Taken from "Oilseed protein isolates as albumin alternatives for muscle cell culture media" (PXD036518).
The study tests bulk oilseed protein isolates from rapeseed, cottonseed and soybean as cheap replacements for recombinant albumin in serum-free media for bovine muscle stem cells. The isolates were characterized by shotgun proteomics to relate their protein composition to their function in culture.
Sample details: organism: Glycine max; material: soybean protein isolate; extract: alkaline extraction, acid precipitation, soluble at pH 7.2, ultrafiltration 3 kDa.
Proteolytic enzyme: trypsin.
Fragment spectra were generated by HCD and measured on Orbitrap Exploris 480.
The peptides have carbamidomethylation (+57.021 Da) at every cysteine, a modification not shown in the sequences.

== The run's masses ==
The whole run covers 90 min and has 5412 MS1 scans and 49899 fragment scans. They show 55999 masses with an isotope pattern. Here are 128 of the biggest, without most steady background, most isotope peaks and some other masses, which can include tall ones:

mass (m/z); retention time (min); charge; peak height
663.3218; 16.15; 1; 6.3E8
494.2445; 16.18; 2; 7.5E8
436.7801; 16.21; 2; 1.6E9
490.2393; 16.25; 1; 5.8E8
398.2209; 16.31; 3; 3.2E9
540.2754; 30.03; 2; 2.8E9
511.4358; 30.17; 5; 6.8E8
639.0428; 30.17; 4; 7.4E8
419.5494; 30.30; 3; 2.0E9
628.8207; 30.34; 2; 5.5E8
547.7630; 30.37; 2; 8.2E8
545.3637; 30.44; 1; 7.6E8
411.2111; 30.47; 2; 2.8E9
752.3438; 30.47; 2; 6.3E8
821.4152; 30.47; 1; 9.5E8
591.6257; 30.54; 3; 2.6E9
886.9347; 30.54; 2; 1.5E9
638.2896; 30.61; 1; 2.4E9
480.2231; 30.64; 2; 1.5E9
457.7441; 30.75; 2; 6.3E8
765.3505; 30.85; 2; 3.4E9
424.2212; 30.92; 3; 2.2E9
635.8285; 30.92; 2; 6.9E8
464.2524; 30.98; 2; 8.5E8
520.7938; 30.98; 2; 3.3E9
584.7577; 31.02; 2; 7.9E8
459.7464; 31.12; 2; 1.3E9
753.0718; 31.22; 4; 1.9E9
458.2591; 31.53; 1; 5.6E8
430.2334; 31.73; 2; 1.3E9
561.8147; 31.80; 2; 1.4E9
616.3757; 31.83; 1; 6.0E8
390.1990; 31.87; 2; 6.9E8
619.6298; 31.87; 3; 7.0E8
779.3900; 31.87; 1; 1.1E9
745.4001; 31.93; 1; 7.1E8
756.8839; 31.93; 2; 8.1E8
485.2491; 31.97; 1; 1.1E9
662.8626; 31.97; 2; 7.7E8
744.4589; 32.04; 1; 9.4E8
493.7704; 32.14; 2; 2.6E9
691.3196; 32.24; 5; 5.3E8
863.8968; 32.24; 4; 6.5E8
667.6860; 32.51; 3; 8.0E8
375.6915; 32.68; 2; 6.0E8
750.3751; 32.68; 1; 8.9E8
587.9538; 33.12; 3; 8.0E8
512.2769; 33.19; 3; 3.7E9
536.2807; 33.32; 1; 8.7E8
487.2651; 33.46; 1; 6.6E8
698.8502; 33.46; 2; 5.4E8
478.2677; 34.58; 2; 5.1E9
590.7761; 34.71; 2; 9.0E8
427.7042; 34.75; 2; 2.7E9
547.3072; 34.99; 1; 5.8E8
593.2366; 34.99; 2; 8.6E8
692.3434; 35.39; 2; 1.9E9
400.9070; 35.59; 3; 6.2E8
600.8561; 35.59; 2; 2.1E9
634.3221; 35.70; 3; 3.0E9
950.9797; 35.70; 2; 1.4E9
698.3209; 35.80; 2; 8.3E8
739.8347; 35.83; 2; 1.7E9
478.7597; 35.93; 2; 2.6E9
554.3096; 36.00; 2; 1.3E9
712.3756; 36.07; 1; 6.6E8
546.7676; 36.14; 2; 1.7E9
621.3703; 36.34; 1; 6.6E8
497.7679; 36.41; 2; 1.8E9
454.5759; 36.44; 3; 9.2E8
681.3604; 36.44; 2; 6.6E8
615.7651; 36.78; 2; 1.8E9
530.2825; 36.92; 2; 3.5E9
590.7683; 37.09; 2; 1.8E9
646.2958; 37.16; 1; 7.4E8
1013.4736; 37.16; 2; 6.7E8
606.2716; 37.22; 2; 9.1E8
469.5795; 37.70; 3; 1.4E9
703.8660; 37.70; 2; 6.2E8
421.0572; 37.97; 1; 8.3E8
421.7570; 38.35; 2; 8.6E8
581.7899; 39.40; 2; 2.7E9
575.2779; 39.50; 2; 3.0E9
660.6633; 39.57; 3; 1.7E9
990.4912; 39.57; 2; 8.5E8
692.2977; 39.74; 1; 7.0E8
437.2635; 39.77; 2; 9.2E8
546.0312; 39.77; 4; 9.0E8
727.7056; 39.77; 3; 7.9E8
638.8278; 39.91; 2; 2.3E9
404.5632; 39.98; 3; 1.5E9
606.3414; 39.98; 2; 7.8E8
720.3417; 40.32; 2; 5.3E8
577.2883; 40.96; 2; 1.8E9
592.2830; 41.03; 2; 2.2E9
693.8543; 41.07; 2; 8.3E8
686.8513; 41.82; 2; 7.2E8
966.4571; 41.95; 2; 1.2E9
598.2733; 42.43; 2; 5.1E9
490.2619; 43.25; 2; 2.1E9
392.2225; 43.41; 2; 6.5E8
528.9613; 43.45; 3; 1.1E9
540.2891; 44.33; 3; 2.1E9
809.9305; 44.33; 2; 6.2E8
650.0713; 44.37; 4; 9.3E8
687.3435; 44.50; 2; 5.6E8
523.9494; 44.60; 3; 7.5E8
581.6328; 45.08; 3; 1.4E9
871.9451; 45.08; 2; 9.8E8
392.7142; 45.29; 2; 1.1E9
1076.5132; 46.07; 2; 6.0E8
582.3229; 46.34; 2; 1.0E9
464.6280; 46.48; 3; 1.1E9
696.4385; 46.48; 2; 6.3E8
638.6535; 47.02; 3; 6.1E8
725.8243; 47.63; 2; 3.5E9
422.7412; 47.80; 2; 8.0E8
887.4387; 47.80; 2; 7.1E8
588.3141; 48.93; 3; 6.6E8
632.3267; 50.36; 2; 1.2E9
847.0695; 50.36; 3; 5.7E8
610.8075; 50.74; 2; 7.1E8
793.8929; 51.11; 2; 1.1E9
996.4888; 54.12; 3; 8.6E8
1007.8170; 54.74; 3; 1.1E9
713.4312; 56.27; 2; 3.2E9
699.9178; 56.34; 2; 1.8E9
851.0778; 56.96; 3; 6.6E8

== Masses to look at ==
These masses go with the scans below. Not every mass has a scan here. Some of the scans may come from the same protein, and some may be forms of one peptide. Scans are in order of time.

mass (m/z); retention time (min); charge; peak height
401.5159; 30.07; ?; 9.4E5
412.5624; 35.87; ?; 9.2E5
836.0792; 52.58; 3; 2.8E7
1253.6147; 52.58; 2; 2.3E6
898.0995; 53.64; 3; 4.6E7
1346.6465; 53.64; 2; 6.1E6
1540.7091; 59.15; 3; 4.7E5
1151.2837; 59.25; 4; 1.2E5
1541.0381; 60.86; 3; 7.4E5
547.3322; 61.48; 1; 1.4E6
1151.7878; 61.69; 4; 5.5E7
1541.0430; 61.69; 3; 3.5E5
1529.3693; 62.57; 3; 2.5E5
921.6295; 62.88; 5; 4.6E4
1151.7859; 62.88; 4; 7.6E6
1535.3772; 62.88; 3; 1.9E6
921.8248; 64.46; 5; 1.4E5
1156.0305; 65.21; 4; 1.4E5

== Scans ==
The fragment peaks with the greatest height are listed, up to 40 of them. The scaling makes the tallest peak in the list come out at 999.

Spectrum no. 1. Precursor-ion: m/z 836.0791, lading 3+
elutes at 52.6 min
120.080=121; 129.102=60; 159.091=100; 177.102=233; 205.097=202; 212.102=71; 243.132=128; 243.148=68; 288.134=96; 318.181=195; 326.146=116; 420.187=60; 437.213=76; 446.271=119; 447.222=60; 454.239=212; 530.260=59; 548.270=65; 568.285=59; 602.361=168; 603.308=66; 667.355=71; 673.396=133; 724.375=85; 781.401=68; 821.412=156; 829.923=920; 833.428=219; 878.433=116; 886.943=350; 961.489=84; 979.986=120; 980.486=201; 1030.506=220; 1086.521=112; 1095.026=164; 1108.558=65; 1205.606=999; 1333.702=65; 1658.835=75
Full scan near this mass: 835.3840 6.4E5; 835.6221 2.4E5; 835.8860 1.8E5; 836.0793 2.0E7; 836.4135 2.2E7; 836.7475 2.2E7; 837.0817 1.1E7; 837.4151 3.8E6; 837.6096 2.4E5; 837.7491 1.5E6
What each peak is:
- y4, 446.271
- y6, 602.361
- y7, 673.396
- y8, 833.428
- y9, 961.489
- y10, 1108.558
- y11, 1205.606
- y11++, 603.308
- y12, 1333.702
- y12++, 667.355
- y13++, 724.375
- y14++, 781.401
- y15, 1658.835
- y15++, 829.923
- y16++, 886.943
- y17++, 979.986
- y18++, 1030.506
- y19++, 1095.026
- b2, 205.097
- b3, 318.181
- b4, 447.222
- b5, 548.270
- y15-NH3++, 821.412
- y16-NH3++, 878.433
- y19-NH3++, 1086.521
- b5-H2O, 530.260
- a2, 177.102
- internal NP, 212.102
- internal IE, 243.132
- internal TW, 288.134
- internal NPN, 326.146
- internal PNNK, 454.239
- immonium F, 120.080
- immonium W, 159.091
- y17++ 13C, 980.486
Sequences that fit:
1. GFIETWNPNNKPFQCAGVALSR 99%
Source protein: Glycinin G2 (GY2, P04405) (or a close relative)

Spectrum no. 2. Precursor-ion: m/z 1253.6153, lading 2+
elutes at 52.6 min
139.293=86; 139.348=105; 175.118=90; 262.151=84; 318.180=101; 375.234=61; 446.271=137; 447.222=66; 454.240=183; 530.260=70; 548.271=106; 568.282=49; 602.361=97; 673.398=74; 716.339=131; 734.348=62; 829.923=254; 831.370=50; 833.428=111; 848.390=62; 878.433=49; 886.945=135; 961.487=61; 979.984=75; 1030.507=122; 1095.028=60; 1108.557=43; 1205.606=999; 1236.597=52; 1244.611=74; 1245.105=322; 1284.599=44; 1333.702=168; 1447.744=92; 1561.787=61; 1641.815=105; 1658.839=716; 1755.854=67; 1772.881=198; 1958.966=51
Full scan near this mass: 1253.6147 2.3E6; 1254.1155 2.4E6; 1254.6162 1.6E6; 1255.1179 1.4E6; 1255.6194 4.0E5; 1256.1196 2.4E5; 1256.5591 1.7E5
Same neutral mass as scan 1, at another charge and at about the same time. The peaks in common include that scan's y11, y12, y15, y15++, y16++, y17++, y18++ and y19++.
What each peak is:
- y1, 175.118
- y2, 262.151
- y3, 375.234
- y4, 446.271
- y6, 602.361
- y7, 673.398
- y8, 833.428
- y9, 961.487
- y10, 1108.557
- y11, 1205.606
- y12, 1333.702
- y13, 1447.744
- y14, 1561.787
- y15, 1658.839
- y15++, 829.923
- y16, 1772.881
- y16++, 886.945
- y17, 1958.966
- y17++, 979.984
- y18++, 1030.507
- y19++, 1095.028
- b3, 318.180
- b4, 447.222
- b5, 548.271
- b6, 734.348
- b7, 848.390
- y15-NH3, 1641.815
- y16-NH3, 1755.854
- y16-NH3++, 878.433
- b5-H2O, 530.260
- b6-H2O, 716.339
- b7-NH3, 831.370
- b11-NH3, 1284.599
- parent-H2O++, 1244.611
- parent-NH3++, 1245.105
- internal PNNK, 454.240
Sequences that fit:
1. GFIETWNPNNKPFQCAGVALSR 99%
Source protein: Glycinin G2 (GY2, P04405) (or a close relative)

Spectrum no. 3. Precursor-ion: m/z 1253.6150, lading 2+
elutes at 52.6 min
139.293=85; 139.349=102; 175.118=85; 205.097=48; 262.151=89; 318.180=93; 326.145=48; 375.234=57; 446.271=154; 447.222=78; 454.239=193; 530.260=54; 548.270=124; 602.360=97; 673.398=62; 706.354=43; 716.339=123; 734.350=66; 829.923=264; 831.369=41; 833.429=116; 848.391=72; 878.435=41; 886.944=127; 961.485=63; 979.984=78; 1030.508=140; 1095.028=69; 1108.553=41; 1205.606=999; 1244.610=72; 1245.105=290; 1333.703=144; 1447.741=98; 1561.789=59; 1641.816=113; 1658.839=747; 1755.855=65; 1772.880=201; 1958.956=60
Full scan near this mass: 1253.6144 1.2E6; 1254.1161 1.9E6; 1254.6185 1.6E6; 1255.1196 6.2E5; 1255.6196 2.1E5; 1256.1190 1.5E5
The same neutral mass as scan 1, at another charge and at about the same time. The peaks in common include scan 1's y11, y12, y15, y15++, y16++, y17++, y18++ and y19++.
What each peak is:
- y1, 175.118
- y2, 262.151
- y3, 375.234
- y4, 446.271
- y6, 602.360
- y7, 673.398
- y8, 833.429
- y9, 961.485
- y10, 1108.553
- y11, 1205.606
- y12, 1333.703
- y13, 1447.741
- y14, 1561.789
- y15, 1658.839
- y15++, 829.923
- y16, 1772.880
- y16++, 886.944
- y17, 1958.956
- y17++, 979.984
- y18++, 1030.508
- y19++, 1095.028
- b2, 205.097
- b3, 318.180
- b4, 447.222
- b5, 548.270
- b6, 734.350
- b7, 848.391
- y15-NH3, 1641.816
- y16-NH3, 1755.855
- y16-NH3++, 878.435
- b5-H2O, 530.260
- b6-H2O, 716.339
- b7-NH3, 831.369
- a6, 706.354
- parent-H2O++, 1244.610
- parent-NH3++, 1245.105
- internal NPN, 326.145
- internal PNNK, 454.239
Sequences that fit:
1. GFIETWNPNNKPFQCAGVALSR 99%
Source protein: Glycinin G2 (GY2, P04405) (or a close relative)

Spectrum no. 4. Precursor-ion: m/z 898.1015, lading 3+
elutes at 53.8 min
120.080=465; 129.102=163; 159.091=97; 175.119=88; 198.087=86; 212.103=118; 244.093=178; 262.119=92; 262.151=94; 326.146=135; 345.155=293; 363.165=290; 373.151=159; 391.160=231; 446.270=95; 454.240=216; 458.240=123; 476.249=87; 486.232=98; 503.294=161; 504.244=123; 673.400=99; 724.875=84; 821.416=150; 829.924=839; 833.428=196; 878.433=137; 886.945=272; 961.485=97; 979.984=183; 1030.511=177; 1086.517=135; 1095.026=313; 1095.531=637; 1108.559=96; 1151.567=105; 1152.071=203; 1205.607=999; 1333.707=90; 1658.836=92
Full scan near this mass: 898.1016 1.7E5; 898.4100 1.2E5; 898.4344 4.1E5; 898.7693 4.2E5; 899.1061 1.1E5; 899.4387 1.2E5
Compared with scan 2, the neutral mass is about 186.07 Da heavier. Recurring here: scan 2's y11, y12, y15, y15++, y16++, y17++, y18++ and y19++. Moved by the same mass: that scan's b3 to 504.244 (b5 here).
What each peak is:
- y1, 175.119
- y2, 262.151
- y4, 446.270
- y7, 673.400
- y8, 833.428
- y9, 961.485
- y10, 1108.559
- y11, 1205.607
- y12, 1333.707
- y15, 1658.836
- y15++, 829.924
- y16++, 886.945
- y17++, 979.984
- y18++, 1030.511
- y19++, 1095.026
- y20++, 1151.567
- b3, 244.093
- b4, 391.160
- b5, 504.244
- y15-NH3++, 821.416
- y16-NH3++, 878.433
- y19-NH3++, 1086.517
- b4-H2O, 373.151
- b5-H2O, 486.232
- a4, 363.165
- a5, 476.249
- internal NP, 212.103
- internal GGF, 262.119
- internal NPN, 326.146
- internal PNNK, 454.240
- immonium F, 120.080
- immonium W, 159.091
- y19++ 13C, 1095.531
- y20++ 13C, 1152.071
Sequences that fit:
1. EGGFIETWNPNNKPFQCAGVALSR 98%
Source protein: Glycinin G2 (GY2, P04405) (or a close relative)

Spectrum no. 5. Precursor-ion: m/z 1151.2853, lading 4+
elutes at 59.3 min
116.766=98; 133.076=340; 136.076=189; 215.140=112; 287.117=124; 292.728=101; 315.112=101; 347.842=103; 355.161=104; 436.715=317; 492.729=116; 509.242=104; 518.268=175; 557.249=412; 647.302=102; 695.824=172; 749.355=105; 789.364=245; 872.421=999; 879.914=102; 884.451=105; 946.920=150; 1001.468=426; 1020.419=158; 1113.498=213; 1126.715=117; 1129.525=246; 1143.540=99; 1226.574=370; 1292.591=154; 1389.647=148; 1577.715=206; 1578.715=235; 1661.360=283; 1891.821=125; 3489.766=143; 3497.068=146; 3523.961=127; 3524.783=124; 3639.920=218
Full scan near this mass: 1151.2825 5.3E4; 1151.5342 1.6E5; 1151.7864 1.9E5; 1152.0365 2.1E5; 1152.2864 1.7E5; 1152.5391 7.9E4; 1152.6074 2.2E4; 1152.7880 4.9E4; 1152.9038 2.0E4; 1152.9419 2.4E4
What each peak is:
- y4, 518.268
- y5, 647.302
- y7, 872.421
- y7++, 436.715
- y8, 1001.468
- y9, 1129.525
- y10, 1292.591
- y13, 1577.715
- y13++, 789.364
- y16, 1891.821
- b9++, 492.729
- b10, 1113.498
- b10++, 557.249
- b11, 1226.574
- b12, 1389.647
- b15++, 879.914
- b21-H2O++, 1143.540
- internal PGC, 315.112
- internal PQE, 355.161
- immonium Y, 136.076
- y13 13C, 1578.715
Sequences that fit:
1. RPSYTN[Ammonia-loss]GPQEIYIQQGNGIFGM[Oxidation]IFPGCPSTYQEPQESQQR 20%
2. RPSYTNGPQ[Ammonia-loss]EIYIQQGNGIFGM[Oxidation]IFPGCPSTYQEPQESQQR 10%
3. something unlisted 70%
Source protein: Glycinin G2 (GY2, P04405), if the peptide is right

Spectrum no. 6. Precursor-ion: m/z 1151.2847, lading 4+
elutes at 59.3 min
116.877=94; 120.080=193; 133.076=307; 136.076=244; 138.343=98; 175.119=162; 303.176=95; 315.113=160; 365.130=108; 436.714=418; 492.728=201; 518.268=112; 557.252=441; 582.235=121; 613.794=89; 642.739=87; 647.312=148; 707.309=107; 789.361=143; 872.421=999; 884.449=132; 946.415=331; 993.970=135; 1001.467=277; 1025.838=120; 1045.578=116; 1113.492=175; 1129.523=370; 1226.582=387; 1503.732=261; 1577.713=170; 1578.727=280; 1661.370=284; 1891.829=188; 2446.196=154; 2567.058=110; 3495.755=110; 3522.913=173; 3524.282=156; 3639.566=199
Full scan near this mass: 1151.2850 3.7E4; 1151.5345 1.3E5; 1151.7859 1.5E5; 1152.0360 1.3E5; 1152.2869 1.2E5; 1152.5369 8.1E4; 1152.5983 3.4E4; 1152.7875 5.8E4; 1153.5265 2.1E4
What each peak is:
- y1, 175.119
- y2, 303.176
- y4, 518.268
- y5, 647.312
- y7, 872.421
- y7++, 436.714
- y8, 1001.467
- y9, 1129.523
- y13, 1577.713
- y13++, 789.361
- y16, 1891.829
- y16++, 946.415
- b9++, 492.728
- b10, 1113.492
- b10++, 557.252
- b11, 1226.582
- b11++, 613.794
- b18++, 993.970
- internal PGC, 315.113
- immonium F, 120.080
- immonium Y, 136.076
- y13 13C, 1578.727
Sequences that fit:
1. RPSYTN[Ammonia-loss]GPQEIYIQQGNGIFGM[Oxidation]IFPGCPSTYQEPQESQQR 25%
2. RPSYTNGPQ[Ammonia-loss]EIYIQQGNGIFGM[Oxidation]IFPGCPSTYQEPQESQQR 10%
3. something unlisted 65%
Source protein: Glycinin G2 (GY2, P04405), if the peptide is right

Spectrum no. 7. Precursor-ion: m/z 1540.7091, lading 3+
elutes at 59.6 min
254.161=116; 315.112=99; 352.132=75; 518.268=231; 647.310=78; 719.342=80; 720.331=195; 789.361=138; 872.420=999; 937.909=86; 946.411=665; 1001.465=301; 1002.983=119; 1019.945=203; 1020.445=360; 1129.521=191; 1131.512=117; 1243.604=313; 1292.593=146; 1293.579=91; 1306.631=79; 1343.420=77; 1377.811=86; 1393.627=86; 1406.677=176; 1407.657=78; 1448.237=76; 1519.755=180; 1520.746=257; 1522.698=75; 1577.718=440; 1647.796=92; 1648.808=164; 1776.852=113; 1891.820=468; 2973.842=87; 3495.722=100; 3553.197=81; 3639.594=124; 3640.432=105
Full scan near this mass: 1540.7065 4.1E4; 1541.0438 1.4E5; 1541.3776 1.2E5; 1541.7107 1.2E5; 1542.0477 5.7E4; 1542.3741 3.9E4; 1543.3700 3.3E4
What each peak is:
- y4, 518.268
- y5, 647.310
- y7, 872.420
- y8, 1001.465
- y9, 1129.521
- y10, 1292.593
- y11, 1393.627
- y13, 1577.718
- y13++, 789.361
- y16, 1891.820
- y16++, 946.411
- y17++, 1019.945
- b2, 254.161
- b6, 720.331
- b10, 1131.512
- b12, 1407.657
- b13, 1520.746
- b14, 1648.808
- b15, 1776.852
- b18++, 1002.983
- y16-NH3++, 937.909
- internal PGC, 315.112
- internal FGM[Oxidation], 352.132
- y17++ 13C, 1020.445
Sequences that fit:
1. RPSYTN[Deamidated]GPQEIYIQQGNGIFGM[Oxidation]IFPGCPSTYQEPQESQQR 45%
2. RPSYTNGPQEIYIQ[Deamidated]QGNGIFGM[Oxidation]IFPGCPSTYQEPQESQQR 20%
3. RPSYTNGPQEIYIQQGN[Deamidated]GIFGM[Oxidation]IFPGCPSTYQEPQESQQR 10%
4. RPSYTNGPQEIYIQQ[Deamidated]GNGIFGM[Oxidation]IFPGCPSTYQEPQESQQR 10%
Source protein: Glycinin G2 (GY2, P04405)

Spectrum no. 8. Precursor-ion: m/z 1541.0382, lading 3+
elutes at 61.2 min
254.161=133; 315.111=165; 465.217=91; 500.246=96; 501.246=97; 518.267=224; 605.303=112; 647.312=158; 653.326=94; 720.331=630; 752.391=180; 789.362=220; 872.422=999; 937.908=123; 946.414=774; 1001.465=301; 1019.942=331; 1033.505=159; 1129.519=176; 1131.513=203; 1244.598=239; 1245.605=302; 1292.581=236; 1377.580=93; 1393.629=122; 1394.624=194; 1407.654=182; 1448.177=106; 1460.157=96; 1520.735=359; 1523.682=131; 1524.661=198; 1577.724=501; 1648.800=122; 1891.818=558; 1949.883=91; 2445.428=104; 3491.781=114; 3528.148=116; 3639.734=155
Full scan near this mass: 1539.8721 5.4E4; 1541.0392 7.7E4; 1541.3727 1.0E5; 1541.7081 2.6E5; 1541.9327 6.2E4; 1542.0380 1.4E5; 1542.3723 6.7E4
What each peak is:
- y4, 518.267
- y5, 647.312
- y7, 872.422
- y8, 1001.465
- y9, 1129.519
- y10, 1292.581
- y11, 1393.629
- y13, 1577.724
- y13++, 789.362
- y16, 1891.818
- y16++, 946.414
- y17++, 1019.942
- y24++, 1394.624
- b2, 254.161
- b5, 605.303
- b6, 720.331
- b10, 1131.513
- b11, 1244.598
- b12, 1407.654
- b13, 1520.735
- b14, 1648.800
- y16-NH3++, 937.908
- internal PGC, 315.111
- internal IFGM[Oxidation], 465.217
- b11 13C, 1245.605
Sequences that fit:
1. RPSYTN[Deamidated]GPQEIYIQQGN[Deamidated]GIFGM[Oxidation]IFPGCPSTYQEPQESQQR 80%
2. something unlisted 20%
Source protein: Glycinin G2 (GY2, P04405), if the peptide is right

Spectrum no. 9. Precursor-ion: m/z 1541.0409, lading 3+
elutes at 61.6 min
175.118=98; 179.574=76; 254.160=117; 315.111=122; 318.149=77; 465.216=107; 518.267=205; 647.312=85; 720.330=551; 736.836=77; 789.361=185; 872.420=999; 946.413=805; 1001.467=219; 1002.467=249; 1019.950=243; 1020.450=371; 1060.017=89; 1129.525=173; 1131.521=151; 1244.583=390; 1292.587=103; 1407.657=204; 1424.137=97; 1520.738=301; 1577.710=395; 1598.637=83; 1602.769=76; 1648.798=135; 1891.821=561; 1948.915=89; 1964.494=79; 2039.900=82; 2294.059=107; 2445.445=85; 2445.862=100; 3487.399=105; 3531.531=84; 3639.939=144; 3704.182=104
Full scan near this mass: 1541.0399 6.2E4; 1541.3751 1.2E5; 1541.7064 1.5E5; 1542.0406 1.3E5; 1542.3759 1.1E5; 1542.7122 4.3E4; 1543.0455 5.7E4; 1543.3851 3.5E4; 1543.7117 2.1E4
What each peak is:
- y1, 175.118
- y4, 518.267
- y5, 647.312
- y7, 872.420
- y8, 1001.467
- y9, 1129.525
- y10, 1292.587
- y13, 1577.710
- y13++, 789.361
- y16, 1891.821
- y16++, 946.413
- y17++, 1019.950
- b2, 254.160
- b6, 720.330
- b9, 1002.467
- b10, 1131.521
- b11, 1244.583
- b12, 1407.657
- b13, 1520.738
- b14, 1648.798
- b17, 1948.915
- b19++, 1060.017
- internal PGC, 315.111
- internal GM[Oxidation]I, 318.149
- internal IFGM[Oxidation], 465.216
- y17++ 13C, 1020.450
Sequences that fit:
1. RPSYTN[Deamidated]GPQEIYIQQGN[Deamidated]GIFGM[Oxidation]IFPGCPSTYQEPQESQQR 85%
2. RPSYTN[Deamidated]GPQEIYIQQGNGIFGM[Oxidation]IFPGCPSTYQEPQESQQR selected as M+1 5%
Source protein: Glycinin G2 (GY2, P04405)

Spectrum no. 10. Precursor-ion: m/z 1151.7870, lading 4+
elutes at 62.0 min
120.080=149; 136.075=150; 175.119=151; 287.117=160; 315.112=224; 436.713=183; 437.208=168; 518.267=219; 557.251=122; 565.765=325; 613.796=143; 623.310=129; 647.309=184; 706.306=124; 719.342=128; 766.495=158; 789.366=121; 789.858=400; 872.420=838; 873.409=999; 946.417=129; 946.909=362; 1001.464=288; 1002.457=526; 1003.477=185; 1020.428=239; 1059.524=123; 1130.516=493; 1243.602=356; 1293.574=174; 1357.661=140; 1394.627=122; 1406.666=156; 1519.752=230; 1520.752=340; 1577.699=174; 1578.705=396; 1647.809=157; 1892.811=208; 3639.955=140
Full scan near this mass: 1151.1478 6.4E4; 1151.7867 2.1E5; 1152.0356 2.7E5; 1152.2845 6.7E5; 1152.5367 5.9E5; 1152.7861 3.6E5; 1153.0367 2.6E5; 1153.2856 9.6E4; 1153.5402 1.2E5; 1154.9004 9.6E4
What each peak is:
- y1, 175.119
- y4, 518.267
- y5, 647.309
- y7, 872.420
- y7++, 436.713
- y10, 1293.574
- y11, 1394.627
- y13, 1578.705
- y13++, 789.858
- y16, 1892.811
- y16++, 946.909
- y17++, 1020.428
- b6, 719.342
- b8, 873.409
- b8++, 437.208
- b9, 1001.464
- b10, 1130.516
- b10++, 565.765
- b11, 1243.602
- b12, 1406.666
- b13, 1519.752
- b14, 1647.809
- b10-NH3++, 557.251
- b11-NH3++, 613.796
- internal PGC, 315.112
- immonium F, 120.080
- immonium Y, 136.075
- b13 13C, 1520.752
Sequences that fit:
1. RPSYTNGPQEIYIQQGNGIFGMIFPGCPSTYQ[Deamidated]EPQESQQR 40%
2. RPSYTNGPQEIYIQQGNGIFGMIFPGCPSTYQEPQ[Deamidated]ESQQR 25%
3. something unlisted 35%
Source protein: Glycinin G2 (GY2, P04405), if the peptide is right

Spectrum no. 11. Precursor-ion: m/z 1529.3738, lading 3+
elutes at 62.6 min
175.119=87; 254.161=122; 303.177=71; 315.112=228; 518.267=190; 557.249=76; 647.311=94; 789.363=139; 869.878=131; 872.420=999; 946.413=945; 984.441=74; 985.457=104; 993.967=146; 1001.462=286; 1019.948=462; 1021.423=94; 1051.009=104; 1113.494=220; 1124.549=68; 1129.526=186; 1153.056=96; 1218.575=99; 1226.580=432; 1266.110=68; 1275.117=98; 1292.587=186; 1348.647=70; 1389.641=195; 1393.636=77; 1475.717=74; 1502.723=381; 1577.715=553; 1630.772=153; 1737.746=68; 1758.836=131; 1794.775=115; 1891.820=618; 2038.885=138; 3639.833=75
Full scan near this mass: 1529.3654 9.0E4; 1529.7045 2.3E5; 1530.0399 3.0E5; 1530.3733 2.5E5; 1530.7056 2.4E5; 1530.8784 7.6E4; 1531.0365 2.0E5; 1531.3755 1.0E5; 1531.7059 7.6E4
What each peak is:
- y1, 175.119
- y2, 303.177
- y4, 518.267
- y5, 647.311
- y7, 872.420
- y8, 1001.462
- y9, 1129.526
- y10, 1292.587
- y11, 1393.636
- y13, 1577.715
- y13++, 789.363
- y14, 1737.746
- y15, 1794.775
- y16, 1891.820
- y16++, 946.413
- y17, 2038.885
- y17++, 1019.948
- b2, 254.161
- b10, 1113.494
- b10++, 557.249
- b11, 1226.580
- b12, 1389.641
- b13, 1502.723
- b14, 1630.772
- b15, 1758.836
- b18++, 993.967
- b18-NH3++, 985.457
- b23-NH3++, 1266.110
- internal PGC, 315.112
Sequences that fit:
1. RPSYTN[Ammonia-loss]GPQEIYIQQGNGIFGMIFPGCPSTYQEPQESQQR 45%
2. RPSYTNGPQ[Ammonia-loss]EIYIQQGNGIFGMIFPGCPSTYQEPQESQQR 25%
3. something unlisted 30%
Source protein: Glycinin G2 (GY2, P04405), if the peptide is right

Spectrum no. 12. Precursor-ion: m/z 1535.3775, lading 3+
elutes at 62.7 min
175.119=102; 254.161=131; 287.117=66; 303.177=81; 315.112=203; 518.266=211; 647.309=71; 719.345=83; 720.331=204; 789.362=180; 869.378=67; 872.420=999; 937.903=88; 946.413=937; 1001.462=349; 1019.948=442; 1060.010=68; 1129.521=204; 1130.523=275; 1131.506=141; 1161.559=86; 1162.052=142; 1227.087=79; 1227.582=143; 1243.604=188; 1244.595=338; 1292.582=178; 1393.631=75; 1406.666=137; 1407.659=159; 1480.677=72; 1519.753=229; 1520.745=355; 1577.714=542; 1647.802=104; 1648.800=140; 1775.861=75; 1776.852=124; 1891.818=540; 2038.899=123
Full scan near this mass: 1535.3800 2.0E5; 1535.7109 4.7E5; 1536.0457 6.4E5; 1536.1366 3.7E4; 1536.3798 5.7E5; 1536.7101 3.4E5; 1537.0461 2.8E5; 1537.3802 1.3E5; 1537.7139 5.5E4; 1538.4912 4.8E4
What each peak is:
- y1, 175.119
- y2, 303.177
- y4, 518.266
- y5, 647.309
- y7, 872.420
- y8, 1001.462
- y9, 1129.521
- y10, 1292.582
- y11, 1393.631
- y12, 1480.677
- y13, 1577.714
- y13++, 789.362
- y14++, 869.378
- y16, 1891.818
- y16++, 946.413
- y17, 2038.899
- y17++, 1019.948
- b2, 254.161
- b6, 720.331
- b10, 1131.506
- b11, 1244.595
- b12, 1407.659
- b13, 1520.745
- b14, 1648.800
- b15, 1776.852
- b21++, 1161.559
- b22++, 1227.087
- y16-NH3++, 937.903
- internal PGC, 315.112
- y9 13C, 1130.523
- b21++ 13C, 1162.052
- b22++ 13C, 1227.582
Sequences that fit:
1. RPSYTN[Deamidated]GPQEIYIQQGNGIFGMIFPGCPSTYQEPQESQQR 50%
2. RPSYTNGPQEIYIQQGN[Deamidated]GIFGMIFPGCPSTYQEPQESQQR 30%
3. RPSYTNGPQEIYIQ[Deamidated]QGNGIFGMIFPGCPSTYQEPQESQQR 10%
4. RPSYTNGPQEIYIQQ[Deamidated]GNGIFGMIFPGCPSTYQEPQESQQR 5%
Source protein: Glycinin G2 (GY2, P04405)

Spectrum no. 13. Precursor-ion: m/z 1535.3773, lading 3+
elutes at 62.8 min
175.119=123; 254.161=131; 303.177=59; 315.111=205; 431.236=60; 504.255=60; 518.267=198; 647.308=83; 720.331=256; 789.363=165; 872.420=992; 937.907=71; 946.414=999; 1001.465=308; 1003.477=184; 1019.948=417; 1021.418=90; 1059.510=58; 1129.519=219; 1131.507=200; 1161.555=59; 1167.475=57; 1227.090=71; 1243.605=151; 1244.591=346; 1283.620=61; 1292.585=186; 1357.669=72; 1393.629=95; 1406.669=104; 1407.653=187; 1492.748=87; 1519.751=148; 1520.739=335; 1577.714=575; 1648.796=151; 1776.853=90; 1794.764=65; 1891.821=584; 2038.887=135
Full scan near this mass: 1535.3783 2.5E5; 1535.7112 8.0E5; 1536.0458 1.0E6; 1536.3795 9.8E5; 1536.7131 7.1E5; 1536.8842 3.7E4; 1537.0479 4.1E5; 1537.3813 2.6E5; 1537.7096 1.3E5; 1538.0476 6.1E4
Against scan 9, this peptide measures about 16.99 Da lighter. Shared peaks include that scan's y8, y9, y10, y13, y13++, y16, y16++ and y17++.
What each peak is:
- y1, 175.119
- y2, 303.177
- y3, 431.236
- y4, 518.267
- y5, 647.308
- y7, 872.420
- y8, 1001.465
- y9, 1129.519
- y10, 1292.585
- y11, 1393.629
- y13, 1577.714
- y13++, 789.363
- y15, 1794.764
- y16, 1891.821
- y16++, 946.414
- y17, 2038.887
- y17++, 1019.948
- b2, 254.161
- b4, 504.255
- b6, 720.331
- b10, 1131.507
- b11, 1244.591
- b12, 1407.653
- b13, 1520.739
- b14, 1648.796
- b15, 1776.853
- b19++, 1059.510
- b21++, 1161.555
- b22++, 1227.090
- b23++, 1283.620
- y16-NH3++, 937.907
- a13, 1492.748
- internal PGC, 315.111
Sequences that fit:
1. RPSYTN[Deamidated]GPQEIYIQQGNGIFGMIFPGCPSTYQEPQESQQR 95%
Source protein: Glycinin G2 (GY2, P04405)

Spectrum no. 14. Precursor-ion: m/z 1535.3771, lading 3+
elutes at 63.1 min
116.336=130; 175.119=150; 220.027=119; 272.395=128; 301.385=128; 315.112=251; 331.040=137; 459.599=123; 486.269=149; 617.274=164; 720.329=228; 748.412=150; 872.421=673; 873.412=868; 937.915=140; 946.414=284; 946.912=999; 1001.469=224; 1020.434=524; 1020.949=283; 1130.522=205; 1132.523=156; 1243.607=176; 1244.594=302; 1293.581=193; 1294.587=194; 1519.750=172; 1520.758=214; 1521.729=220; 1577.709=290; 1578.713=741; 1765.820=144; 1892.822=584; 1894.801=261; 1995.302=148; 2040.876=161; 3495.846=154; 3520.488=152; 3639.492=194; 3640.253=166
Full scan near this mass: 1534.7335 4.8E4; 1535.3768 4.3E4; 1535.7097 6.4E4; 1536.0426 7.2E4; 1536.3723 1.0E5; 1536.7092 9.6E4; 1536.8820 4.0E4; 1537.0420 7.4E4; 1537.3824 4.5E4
What each peak is:
- y1, 175.119
- y7, 872.421
- y10, 1293.581
- y13, 1578.713
- y16, 1892.822
- y16++, 946.912
- y17++, 1020.434
- b8, 873.412
- b9, 1001.469
- b10, 1130.522
- b11, 1243.607
- b13, 1519.750
- y16-H2O++, 937.915
- internal PGC, 315.112
- y10 13C, 1294.587
- b13 13C, 1520.758
Sequences that fit:
1. RPSYTNGPQEIYIQQGNGIFGMIFPGCPSTYQ[Deamidated]EPQESQQR 65%
2. RPSYTNGPQEIYIQQGNGIFGMIFPGCPSTYQEPQESQQ[Deamidated]R 5%
3. something unlisted 30%
Source protein: Glycinin G2 (GY2, P04405), if the peptide is right

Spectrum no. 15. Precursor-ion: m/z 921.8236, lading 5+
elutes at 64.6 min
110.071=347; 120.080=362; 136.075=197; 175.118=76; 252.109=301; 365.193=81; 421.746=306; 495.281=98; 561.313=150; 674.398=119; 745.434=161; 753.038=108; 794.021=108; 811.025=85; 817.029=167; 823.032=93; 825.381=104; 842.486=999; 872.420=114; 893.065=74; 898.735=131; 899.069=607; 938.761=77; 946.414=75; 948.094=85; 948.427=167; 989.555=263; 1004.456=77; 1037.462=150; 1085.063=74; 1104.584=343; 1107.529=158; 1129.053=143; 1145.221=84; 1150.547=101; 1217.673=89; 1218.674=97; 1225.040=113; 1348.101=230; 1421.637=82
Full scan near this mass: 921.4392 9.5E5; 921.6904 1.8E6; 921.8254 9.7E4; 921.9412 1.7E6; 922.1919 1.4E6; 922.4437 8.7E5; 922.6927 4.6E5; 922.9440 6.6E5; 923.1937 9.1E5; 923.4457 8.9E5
What each peak is: no ion series assigned
Sequences that fit: unidentified

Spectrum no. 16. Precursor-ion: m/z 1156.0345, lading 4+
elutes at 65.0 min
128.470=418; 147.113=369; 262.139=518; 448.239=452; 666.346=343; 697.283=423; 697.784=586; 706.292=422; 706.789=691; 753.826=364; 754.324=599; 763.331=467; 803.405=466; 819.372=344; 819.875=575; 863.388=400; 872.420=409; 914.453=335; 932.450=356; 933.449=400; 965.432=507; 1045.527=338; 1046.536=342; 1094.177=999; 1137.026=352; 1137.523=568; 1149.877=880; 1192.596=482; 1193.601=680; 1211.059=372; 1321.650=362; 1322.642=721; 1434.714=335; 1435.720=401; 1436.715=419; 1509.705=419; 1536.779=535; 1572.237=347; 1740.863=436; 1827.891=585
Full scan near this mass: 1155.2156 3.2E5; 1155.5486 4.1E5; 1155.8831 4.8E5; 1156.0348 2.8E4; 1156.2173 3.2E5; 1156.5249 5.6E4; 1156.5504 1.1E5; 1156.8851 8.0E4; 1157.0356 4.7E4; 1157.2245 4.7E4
What each peak is:
- y7, 872.420
Sequences that fit:
1. RPSYTN[Deamidated]GPQEIYIQQGNGIFGM[Oxidation]IFPGCPSTYQEPQESQQR selected as M+1 45%
2. something unlisted 55%
Source protein: Glycinin G2 (GY2, P04405), if the peptide is right

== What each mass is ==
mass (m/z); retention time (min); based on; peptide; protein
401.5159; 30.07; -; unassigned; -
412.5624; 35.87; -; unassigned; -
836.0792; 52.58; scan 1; GFIETWNPNNKPFQCAGVALSR; GY2 (or a close relative)
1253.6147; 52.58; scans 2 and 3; GFIETWNPNNKPFQCAGVALSR; GY2 (or a close relative)
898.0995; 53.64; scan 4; EGGFIETWNPNNKPFQCAGVALSR; GY2 (or a close relative)
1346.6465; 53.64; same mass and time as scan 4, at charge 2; EGGFIETWNPNNKPFQCAGVALSR; GY2 (or a close relative)
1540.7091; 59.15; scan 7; RPSYTN[Deamidated]GPQEIYIQQGNGIFGM[Oxidation]IFPGCPSTYQEPQESQQR (site uncertain); GY2
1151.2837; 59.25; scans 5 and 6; RPSYTN[Ammonia-loss]GPQEIYIQQGNGIFGM[Oxidation]IFPGCPSTYQEPQESQQR (only a guess); GY2, if the peptide is right
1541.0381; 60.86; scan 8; RPSYTN[Deamidated]GPQEIYIQQGN[Deamidated]GIFGM[Oxidation]IFPGCPSTYQEPQESQQR (uncertain); GY2, if the peptide is right
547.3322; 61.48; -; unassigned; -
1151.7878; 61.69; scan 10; RPSYTNGPQEIYIQQGNGIFGMIFPGCPSTYQ[Deamidated]EPQESQQR (only a guess); GY2, if the peptide is right
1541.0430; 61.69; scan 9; RPSYTN[Deamidated]GPQEIYIQQGN[Deamidated]GIFGM[Oxidation]IFPGCPSTYQEPQESQQR (modification uncertain); GY2
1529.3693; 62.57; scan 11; RPSYTN[Ammonia-loss]GPQEIYIQQGNGIFGMIFPGCPSTYQEPQESQQR (only a guess); GY2, if the peptide is right
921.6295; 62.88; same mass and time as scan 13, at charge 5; RPSYTN[Deamidated]GPQEIYIQQGNGIFGMIFPGCPSTYQEPQESQQR; GY2
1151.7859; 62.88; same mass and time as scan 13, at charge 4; RPSYTN[Deamidated]GPQEIYIQQGNGIFGMIFPGCPSTYQEPQESQQR; GY2
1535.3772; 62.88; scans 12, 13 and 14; RPSYTN[Deamidated]GPQEIYIQQGNGIFGMIFPGCPSTYQEPQESQQR; GY2
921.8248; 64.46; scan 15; unassigned; -
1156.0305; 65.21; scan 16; RPSYTN[Deamidated]GPQEIYIQQGNGIFGM[Oxidation]IFPGCPSTYQEPQESQQR selected as M+1 (only a guess); GY2, if the peptide is right

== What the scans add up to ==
- Scans 1, 2, 3, 4, 7, 9, 12 and 13: 3 peptides of Glycinin G2 (GY2, P04405). These scans cover residues 45-68 and 78-117 of its 485 residues. 2 of the peptides could also come from a close relative. Scans 5, 6, 8, 10, 11, 14 and 16 may belong here too.